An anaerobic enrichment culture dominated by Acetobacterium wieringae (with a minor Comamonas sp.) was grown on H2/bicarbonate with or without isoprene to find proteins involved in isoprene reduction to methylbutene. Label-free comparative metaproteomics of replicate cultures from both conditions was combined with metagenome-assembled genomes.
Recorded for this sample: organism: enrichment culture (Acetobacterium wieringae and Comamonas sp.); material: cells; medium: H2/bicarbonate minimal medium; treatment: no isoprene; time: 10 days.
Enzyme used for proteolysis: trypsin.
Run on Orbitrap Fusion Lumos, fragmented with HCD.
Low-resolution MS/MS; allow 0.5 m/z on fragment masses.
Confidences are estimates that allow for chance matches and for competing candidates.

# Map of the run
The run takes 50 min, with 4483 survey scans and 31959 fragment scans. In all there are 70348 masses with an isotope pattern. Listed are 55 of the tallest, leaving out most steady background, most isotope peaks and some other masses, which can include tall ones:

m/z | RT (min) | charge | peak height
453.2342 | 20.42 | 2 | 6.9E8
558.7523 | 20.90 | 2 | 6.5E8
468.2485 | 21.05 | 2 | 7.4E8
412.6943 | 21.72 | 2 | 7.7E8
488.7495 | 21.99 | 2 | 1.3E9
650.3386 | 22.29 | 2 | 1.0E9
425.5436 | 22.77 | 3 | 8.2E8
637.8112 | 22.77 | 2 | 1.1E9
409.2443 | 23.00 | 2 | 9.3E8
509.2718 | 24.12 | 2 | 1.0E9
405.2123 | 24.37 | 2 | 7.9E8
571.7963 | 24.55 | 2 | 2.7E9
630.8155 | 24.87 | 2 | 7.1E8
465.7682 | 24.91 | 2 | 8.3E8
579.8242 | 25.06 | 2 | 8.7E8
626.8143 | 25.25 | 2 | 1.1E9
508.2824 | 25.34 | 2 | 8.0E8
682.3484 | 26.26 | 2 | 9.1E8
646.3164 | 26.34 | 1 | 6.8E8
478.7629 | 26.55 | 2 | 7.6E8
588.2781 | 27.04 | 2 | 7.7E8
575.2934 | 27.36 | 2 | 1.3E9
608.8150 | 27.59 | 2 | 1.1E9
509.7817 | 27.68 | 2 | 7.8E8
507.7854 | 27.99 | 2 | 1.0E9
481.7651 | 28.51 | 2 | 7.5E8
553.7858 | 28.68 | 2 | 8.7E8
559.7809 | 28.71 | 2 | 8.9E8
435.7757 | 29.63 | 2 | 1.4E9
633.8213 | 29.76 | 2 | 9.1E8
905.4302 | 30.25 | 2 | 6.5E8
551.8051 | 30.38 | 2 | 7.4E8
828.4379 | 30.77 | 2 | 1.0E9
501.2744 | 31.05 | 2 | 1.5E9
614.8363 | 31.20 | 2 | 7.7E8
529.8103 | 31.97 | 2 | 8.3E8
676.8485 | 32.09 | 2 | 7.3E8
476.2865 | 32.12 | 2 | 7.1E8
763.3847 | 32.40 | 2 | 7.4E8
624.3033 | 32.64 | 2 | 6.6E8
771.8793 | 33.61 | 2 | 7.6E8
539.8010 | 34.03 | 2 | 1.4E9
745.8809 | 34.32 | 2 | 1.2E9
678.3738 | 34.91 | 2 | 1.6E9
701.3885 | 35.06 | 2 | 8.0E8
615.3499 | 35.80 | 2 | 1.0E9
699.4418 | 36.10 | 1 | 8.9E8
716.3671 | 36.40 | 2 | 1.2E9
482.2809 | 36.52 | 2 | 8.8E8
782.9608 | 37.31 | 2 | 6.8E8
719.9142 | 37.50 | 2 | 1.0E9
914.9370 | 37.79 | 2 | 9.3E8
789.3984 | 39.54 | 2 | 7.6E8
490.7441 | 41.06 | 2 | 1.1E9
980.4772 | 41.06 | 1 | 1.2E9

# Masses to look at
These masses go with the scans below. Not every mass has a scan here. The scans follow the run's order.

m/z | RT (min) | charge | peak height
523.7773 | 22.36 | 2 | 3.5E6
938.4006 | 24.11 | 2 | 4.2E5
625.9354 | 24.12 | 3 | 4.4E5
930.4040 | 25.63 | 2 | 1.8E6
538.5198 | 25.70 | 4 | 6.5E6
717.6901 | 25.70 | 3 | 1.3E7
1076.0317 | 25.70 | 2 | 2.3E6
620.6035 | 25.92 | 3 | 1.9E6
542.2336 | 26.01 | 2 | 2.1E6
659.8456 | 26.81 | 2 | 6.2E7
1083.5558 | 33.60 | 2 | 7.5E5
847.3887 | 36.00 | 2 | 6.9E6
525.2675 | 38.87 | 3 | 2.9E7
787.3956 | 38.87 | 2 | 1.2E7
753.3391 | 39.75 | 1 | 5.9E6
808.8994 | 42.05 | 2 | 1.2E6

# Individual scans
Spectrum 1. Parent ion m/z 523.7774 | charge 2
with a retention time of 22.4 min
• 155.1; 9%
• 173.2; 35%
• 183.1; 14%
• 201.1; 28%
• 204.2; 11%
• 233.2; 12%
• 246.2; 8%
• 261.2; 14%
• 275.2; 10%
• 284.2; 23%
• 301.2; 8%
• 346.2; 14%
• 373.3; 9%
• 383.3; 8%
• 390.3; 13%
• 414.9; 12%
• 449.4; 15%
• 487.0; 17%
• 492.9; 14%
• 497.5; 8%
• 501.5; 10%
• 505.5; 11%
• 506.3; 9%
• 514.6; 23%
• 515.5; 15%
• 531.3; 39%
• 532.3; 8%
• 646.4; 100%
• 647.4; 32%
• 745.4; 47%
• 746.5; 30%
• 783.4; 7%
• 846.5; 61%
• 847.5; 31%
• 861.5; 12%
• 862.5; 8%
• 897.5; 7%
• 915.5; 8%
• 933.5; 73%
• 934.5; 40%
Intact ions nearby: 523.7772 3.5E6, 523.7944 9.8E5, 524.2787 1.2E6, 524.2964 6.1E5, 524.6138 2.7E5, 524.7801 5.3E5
Proposed peptide: ISTVDGQAAGK (confidence 99%)
Assigned peaks:
| m/z | ion |
|---|---|
| 204.2 | y2+ |
| 275.2 | y3+ |
| 346.2 | y4+ |
| 531.3 | y6+ |
| 646.4 | y7+ |
| 745.4 | y8+ |
| 846.5 | y9+ |
| 933.5 | y10+ |
| 201.1 | b2+ |
| 414.9 | y9-H2O++ |
| 915.5 | y10-H2O+ |
| 183.1 | b2-H2O+ |
| 284.2 | b3-H2O+ |
| 383.3 | b4-H2O+ |
| 173.2 | a2+ |
| 373.3 | y8++ or a4+ |
| 532.3 | y6+ isotope |
| 647.4 | y7+ isotope |
| 847.5 | y9+ isotope |
| 934.5 | y10+ isotope |

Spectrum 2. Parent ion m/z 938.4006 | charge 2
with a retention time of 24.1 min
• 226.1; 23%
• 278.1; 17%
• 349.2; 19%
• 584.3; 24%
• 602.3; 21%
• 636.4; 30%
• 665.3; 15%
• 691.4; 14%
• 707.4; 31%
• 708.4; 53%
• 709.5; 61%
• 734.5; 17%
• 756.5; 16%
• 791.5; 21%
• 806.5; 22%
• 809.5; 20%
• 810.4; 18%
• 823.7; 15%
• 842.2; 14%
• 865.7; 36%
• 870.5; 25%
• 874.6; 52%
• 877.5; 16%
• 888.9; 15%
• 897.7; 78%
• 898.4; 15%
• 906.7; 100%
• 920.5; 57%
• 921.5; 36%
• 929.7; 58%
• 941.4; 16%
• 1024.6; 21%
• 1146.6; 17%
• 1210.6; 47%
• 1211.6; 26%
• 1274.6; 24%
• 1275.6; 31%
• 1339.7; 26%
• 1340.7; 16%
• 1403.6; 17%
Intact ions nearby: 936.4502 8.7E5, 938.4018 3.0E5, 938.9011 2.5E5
Proposed peptide: ETNKEGEM[Oxidation]AGGPM[Oxidation]YAMK (confidence 98%)
Assigned peaks:
| m/z | ion |
|---|---|
| 278.1 | y2+ |
| 349.2 | y3+ |
| 756.5 | y6+ |
| 870.5 | y8+ |
| 941.4 | y9+ |
| 1274.6 | y12+ |
| 1403.6 | y13+ |
| 823.7 | y15++ |
| 602.3 | b5+ |
| 865.7 | b16++ |
| 584.3 | b5-H2O+ |
| 929.7 | precursor-H2O++ |

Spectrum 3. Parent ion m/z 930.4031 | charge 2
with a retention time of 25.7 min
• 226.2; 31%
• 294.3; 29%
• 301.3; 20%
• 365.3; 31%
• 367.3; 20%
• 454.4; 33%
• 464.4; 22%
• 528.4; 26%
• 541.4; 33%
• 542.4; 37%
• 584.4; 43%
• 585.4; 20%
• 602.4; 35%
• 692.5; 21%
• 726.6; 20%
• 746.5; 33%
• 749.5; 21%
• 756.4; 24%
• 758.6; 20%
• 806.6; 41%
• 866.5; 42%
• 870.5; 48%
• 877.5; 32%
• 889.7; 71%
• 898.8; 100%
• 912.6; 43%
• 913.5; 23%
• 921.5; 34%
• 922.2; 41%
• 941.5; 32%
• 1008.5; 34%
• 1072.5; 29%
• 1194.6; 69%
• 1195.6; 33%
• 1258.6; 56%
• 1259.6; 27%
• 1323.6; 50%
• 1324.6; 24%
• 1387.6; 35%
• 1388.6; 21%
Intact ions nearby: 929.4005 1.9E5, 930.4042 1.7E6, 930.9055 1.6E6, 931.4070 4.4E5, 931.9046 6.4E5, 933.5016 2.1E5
Relative to scan 2, the neutral mass is about 16.00 Da lighter. Recurring here: that scan's b5+, y6+, y8+ and y9+. Moved by the same mass: scan 2's y12+ to 1258.6, y13+ to 1387.6.
Proposed peptide: ETNKEGEMAGGPMYAM[Oxidation]K (confidence 99%)
Assigned peaks:
| m/z | ion |
|---|---|
| 294.3 | y2+ |
| 365.3 | y3+ |
| 528.4 | y4+ |
| 756.4 | y6+ |
| 870.5 | y8+ |
| 941.5 | y9+ |
| 1072.5 | y10+ |
| 1258.6 | y12+ |
| 1387.6 | y13+ |
| 758.6 | y14++ |
| 602.4 | b5+ |
| 749.5 | y14-H2O++ |
| 584.4 | b5-H2O+ |
| 921.5 | precursor-H2O++ |
| 1259.6 | y12+ isotope |
| 1388.6 | y13+ isotope |

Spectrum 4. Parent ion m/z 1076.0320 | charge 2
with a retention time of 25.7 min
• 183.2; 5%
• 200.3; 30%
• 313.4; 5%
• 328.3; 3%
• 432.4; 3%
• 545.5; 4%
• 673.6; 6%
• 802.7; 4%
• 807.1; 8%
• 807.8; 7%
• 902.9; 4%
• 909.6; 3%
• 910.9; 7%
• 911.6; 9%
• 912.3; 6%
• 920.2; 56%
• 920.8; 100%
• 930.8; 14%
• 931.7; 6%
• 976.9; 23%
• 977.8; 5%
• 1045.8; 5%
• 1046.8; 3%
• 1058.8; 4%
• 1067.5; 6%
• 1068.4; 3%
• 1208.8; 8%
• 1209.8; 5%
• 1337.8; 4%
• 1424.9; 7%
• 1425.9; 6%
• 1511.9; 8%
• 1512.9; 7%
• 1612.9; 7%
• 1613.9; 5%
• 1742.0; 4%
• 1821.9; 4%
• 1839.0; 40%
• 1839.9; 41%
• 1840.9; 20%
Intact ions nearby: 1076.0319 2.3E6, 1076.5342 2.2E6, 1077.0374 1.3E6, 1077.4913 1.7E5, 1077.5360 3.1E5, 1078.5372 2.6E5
Proposed peptide: AQIPETSSEYDKEKLQER (confidence 99%)
Assigned peaks:
| m/z | ion |
|---|---|
| 432.4 | y3+ |
| 545.5 | y4+ |
| 673.6 | y5+ |
| 802.7 | y6+ |
| 930.8 | y7+ |
| 1045.8 | y8+ |
| 1208.8 | y9+ |
| 1337.8 | y10+ |
| 1424.9 | y11+ |
| 1511.9 | y12+ |
| 1612.9 | y13+ |
| 807.1 | y13++ |
| 1742.0 | y14+ |
| 1839.0 | y15+ |
| 920.2 | y15++ |
| 976.9 | y16++ |
| 200.3 | b2+ |
| 313.4 | b3+ |
| 1821.9 | y15-NH3+ |
| 183.2 | b2-NH3+ |
| 931.7 | y7+ isotope |
| 1046.8 | y8+ isotope |
| 1209.8 | y9+ isotope |
| 1425.9 | y11+ isotope |
| 1512.9 | y12+ isotope |
| 1613.9 | y13+ isotope |
| 1839.9 | y15+ isotope |

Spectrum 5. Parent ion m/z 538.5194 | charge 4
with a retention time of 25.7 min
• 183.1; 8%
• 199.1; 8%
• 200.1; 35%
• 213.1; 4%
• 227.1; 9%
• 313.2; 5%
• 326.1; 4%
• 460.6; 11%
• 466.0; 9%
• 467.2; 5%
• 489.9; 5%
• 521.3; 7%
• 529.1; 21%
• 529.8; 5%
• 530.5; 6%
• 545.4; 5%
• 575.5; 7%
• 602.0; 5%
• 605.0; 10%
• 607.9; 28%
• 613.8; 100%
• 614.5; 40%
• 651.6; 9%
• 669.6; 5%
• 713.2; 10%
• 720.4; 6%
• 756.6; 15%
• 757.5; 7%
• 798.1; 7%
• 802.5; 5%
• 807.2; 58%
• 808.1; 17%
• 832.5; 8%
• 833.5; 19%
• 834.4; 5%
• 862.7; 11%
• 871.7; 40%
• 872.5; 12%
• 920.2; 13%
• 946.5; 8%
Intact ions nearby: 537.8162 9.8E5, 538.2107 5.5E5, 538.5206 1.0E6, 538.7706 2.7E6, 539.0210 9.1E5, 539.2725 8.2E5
Same neutral mass as scan 4, in a different charge state and at about the same time. Recurring here: scan 4's b2+, b3+, y4+, y6+, y13++ and y15++.
Proposed peptide: AQIPETSSEYDKEKLQER (confidence 99%)
Assigned peaks:
| m/z | ion |
|---|---|
| 545.4 | y4+ |
| 802.5 | y6+ |
| 466.0 | y7++ |
| 605.0 | y9++ |
| 669.6 | y10++ |
| 713.2 | y11++ |
| 756.6 | y12++ |
| 807.2 | y13++ |
| 871.7 | y14++ |
| 920.2 | y15++ |
| 613.8 | y15+++ |
| 651.6 | y16+++ |
| 200.1 | b2+ |
| 313.2 | b3+ |
| 862.7 | y14-H2O++ |
| 183.1 | b2-NH3+ |
| 521.3 | b5-H2O+ |

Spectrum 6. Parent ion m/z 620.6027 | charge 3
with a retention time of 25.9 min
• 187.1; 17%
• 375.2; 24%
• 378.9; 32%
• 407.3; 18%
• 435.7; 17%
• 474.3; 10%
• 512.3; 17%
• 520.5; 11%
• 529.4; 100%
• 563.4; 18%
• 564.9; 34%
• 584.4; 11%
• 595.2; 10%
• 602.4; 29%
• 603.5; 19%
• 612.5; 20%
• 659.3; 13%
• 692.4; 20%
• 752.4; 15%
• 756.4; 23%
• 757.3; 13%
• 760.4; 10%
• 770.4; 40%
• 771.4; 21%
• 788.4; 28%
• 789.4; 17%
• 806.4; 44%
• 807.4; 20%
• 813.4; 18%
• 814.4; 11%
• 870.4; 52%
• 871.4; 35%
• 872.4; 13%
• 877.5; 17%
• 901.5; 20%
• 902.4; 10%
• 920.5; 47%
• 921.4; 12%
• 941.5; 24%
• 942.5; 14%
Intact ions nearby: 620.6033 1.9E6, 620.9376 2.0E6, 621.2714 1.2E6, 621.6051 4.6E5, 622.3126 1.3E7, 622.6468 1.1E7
Same neutral mass as scan 3, in a different charge state and at about the same time. A modification may sit on another residue here, which would move the fragments between the two sites. Recurring here: scan 3's b5+, y6+, y8+ and y9+.
Proposed peptide: ETNKEGEMAGGPM[Oxidation]YAMK (confidence 85%); alternatively ETNKEGEMAGGPMYAM[Oxidation]K (confidence 15%)
The peaks do not settle the modification site.
Assigned peaks for the first candidate:
| m/z | ion |
|---|---|
| 512.3 | y4+ |
| 756.4 | y6+ |
| 378.9 | y6++ |
| 813.4 | y7+ |
| 407.3 | y7++ |
| 870.4 | y8+ |
| 435.7 | y8++ |
| 941.5 | y9+ |
| 602.4 | b5+ |
| 788.4 | b7+ |
| 806.4 | y15-H2O++ |
| 584.4 | b5-H2O+ |
| 770.4 | b7-H2O+ |
| 901.5 | b8-H2O+ |
| 760.4 | a7+ |
| 659.3 | y5+ or b6+ |
| 757.3 | y6+ isotope |
| 789.4 | b7+ isotope |
| 814.4 | y7+ isotope |
| 871.4 | y8+ isotope |
| 902.4 | b8-H2O+ isotope |
| 942.5 | y9+ isotope |

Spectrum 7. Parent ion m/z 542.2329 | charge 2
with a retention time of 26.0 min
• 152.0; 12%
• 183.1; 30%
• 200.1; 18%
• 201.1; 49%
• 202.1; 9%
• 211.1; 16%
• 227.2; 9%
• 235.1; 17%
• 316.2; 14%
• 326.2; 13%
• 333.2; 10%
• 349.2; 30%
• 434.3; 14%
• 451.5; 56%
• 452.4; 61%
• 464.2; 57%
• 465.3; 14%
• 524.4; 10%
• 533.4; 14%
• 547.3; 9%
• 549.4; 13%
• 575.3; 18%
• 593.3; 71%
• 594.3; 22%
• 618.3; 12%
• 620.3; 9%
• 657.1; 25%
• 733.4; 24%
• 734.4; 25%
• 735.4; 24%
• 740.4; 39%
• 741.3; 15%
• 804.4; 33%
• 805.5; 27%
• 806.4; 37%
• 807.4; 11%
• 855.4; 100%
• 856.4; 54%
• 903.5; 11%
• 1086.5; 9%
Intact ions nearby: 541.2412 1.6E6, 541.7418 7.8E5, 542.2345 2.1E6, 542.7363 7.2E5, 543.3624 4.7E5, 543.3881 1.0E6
Proposed peptide: EVDFEDSSR (confidence 99%)
Assigned peaks:
| m/z | ion |
|---|---|
| 349.2 | y3+ |
| 464.2 | y4+ |
| 593.3 | y5+ |
| 740.4 | y6+ |
| 855.4 | y7+ |
| 620.3 | b5+ |
| 575.3 | y5-H2O+ |
| 211.1 | b2-H2O+ |
| 326.2 | b3-H2O+ |
| 201.1 | a2+ |
| 316.2 | a3+ |
| 533.4 | precursor-H2O++ |
| 465.3 | y4+ isotope |
| 594.3 | y5+ isotope |
| 741.3 | y6+ isotope |
| 856.4 | y7+ isotope |

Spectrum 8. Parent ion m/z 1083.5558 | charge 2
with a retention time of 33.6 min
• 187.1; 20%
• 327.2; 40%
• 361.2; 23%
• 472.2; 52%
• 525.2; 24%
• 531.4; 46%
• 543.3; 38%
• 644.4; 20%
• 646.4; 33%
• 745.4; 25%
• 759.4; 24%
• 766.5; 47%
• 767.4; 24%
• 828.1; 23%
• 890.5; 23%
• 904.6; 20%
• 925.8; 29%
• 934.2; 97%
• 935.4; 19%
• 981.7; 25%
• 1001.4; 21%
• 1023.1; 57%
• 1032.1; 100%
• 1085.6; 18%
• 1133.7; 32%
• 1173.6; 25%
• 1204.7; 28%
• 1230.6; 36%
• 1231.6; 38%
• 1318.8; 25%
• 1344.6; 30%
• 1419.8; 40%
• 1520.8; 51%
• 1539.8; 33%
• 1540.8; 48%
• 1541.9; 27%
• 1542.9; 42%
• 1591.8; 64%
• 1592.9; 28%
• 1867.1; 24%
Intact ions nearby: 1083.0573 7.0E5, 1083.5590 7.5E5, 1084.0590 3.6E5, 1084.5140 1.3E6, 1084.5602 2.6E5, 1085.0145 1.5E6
Proposed peptide: no confident match

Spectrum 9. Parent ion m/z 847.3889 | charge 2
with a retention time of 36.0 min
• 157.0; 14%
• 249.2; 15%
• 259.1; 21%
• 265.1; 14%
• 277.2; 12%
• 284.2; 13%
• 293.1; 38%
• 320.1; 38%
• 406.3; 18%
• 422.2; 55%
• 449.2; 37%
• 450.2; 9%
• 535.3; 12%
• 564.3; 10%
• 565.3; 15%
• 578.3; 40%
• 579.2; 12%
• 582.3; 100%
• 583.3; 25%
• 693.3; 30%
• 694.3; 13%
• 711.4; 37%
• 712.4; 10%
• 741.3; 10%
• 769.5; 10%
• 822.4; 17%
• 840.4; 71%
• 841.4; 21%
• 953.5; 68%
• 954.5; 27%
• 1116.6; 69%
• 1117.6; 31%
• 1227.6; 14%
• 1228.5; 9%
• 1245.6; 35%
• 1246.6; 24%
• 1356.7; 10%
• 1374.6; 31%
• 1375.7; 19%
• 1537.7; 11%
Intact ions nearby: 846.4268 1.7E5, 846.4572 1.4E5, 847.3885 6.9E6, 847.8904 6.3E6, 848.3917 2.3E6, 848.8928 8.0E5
Proposed peptide: [Carbamyl]-LYEEYLEEPNSHK (confidence 90%)
Assigned peaks:
| m/z | ion |
|---|---|
| 284.2 | y2+ |
| 582.3 | y5+ |
| 711.4 | y6+ |
| 840.4 | y7+ |
| 953.5 | y8+ |
| 1116.6 | y9+ |
| 1245.6 | y10+ |
| 1374.6 | y11+ |
| 1537.7 | y12+ |
| 769.5 | y12++ |
| 157.0 | b1+ |
| 320.1 | b2+ |
| 449.2 | b3+ |
| 578.3 | b4+ |
| 741.3 | b5+ |
| 564.3 | y5-H2O+ |
| 565.3 | y5-NH3+ |
| 693.3 | y6-H2O+ |
| 822.4 | y7-H2O+ |
| 1227.6 | y10-H2O+ |
| 1356.7 | y11-H2O+ |
| 450.2 | b3+ isotope |
| 579.2 | b4+ isotope |
| 583.3 | y5+ isotope |
| 712.4 | y6+ isotope |
| 841.4 | y7+ isotope |
| 954.5 | y8+ isotope |
| 1117.6 | y9+ isotope |
| 1246.6 | y10+ isotope |
| 1375.7 | y11+ isotope |

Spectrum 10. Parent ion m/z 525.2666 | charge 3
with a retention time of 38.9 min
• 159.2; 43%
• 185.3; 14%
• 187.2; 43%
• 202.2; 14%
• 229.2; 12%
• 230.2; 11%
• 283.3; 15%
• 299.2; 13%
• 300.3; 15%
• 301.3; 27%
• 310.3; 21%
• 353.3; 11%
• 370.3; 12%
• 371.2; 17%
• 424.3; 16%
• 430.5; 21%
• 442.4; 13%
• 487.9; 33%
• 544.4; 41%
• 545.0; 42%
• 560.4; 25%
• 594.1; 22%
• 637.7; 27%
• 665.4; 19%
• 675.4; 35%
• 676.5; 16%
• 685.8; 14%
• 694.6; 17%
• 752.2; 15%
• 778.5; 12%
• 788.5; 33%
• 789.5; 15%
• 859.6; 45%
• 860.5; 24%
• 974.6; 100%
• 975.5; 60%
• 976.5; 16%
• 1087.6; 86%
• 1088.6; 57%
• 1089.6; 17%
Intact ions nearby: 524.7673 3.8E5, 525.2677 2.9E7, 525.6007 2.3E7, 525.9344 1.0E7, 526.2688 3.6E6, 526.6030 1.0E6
Proposed peptide: ADNSVLDALDHLYK (confidence 99%)
Assigned peaks:
| m/z | ion |
|---|---|
| 310.3 | y2+ |
| 560.4 | y4+ |
| 675.4 | y5+ |
| 788.5 | y6+ |
| 859.6 | y7+ |
| 430.5 | y7++ |
| 974.6 | y8+ |
| 487.9 | y8++ |
| 1087.6 | y9+ |
| 544.4 | y9++ |
| 594.1 | y10++ |
| 637.7 | y11++ |
| 694.6 | y12++ |
| 752.2 | y13++ |
| 187.2 | b2+ |
| 301.3 | b3+ |
| 283.3 | b3-H2O+ |
| 370.3 | b4-H2O+ |
| 371.2 | b4-NH3+ |
| 159.2 | a2+ |
| 676.5 | y5+ isotope |
| 789.5 | y6+ isotope |
| 860.5 | y7+ isotope |
| 975.5 | y8+ isotope |
| 1088.6 | y9+ isotope |

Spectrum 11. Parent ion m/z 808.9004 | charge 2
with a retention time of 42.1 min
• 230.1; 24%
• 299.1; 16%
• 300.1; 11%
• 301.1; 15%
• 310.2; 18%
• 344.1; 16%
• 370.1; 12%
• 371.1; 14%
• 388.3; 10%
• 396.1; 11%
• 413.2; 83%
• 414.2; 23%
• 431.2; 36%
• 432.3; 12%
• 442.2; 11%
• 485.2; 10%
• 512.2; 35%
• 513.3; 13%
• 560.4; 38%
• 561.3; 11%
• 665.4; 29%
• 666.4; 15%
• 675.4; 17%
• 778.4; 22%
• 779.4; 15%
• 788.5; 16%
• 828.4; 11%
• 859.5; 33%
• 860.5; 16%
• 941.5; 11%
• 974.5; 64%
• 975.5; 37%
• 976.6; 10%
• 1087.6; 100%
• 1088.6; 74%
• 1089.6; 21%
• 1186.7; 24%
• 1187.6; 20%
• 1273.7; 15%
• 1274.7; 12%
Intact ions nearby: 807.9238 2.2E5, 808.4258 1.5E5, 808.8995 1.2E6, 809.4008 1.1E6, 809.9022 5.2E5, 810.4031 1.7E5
Against scan 10, this peptide measures about 43.01 Da heavier. Shared peaks include scan 10's y2+, y4+, y5+, y6+, y7+, y8+ and y9+. Shifted by that mass: that scan's b2+ to 230.1, b3+ to 344.1.
Proposed peptide: [Carbamyl]-ADNSVLDALDHLYK (confidence 90%)
Assigned peaks:
| m/z | ion |
|---|---|
| 310.2 | y2+ |
| 560.4 | y4+ |
| 675.4 | y5+ |
| 788.5 | y6+ |
| 859.5 | y7+ |
| 974.5 | y8+ |
| 1087.6 | y9+ |
| 1186.7 | y10+ |
| 1273.7 | y11+ |
| 230.1 | b2+ |
| 344.1 | b3+ |
| 431.2 | b4+ |
| 413.2 | b4-H2O+ |
| 512.2 | b5-H2O+ |
| 432.3 | b4+ isotope |
| 561.3 | y4+ isotope |
| 860.5 | y7+ isotope |
| 975.5 | y8+ isotope |
| 1088.6 | y9+ isotope |
| 1187.6 | y10+ isotope |
| 1274.7 | y11+ isotope |

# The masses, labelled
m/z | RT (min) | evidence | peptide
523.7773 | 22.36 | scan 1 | ISTVDGQAAGK
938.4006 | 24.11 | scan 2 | ETNKEGEM[Oxidation]AGGPM[Oxidation]YAMK
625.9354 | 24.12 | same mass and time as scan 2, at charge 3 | ETNKEGEM[Oxidation]AGGPM[Oxidation]YAMK
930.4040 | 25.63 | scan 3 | ETNKEGEMAGGPMYAM[Oxidation]K
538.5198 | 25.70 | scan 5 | AQIPETSSEYDKEKLQER
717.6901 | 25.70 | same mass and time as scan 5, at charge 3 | AQIPETSSEYDKEKLQER
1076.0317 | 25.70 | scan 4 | AQIPETSSEYDKEKLQER
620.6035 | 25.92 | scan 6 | ETNKEGEMAGGPM[Oxidation]YAMK (site uncertain)
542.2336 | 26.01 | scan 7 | EVDFEDSSR
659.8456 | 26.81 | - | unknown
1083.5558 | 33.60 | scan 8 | unknown
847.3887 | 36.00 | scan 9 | [Carbamyl]-LYEEYLEEPNSHK
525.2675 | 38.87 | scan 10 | ADNSVLDALDHLYK
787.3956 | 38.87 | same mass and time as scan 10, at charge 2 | ADNSVLDALDHLYK
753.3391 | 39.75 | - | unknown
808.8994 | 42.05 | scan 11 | [Carbamyl]-ADNSVLDALDHLYK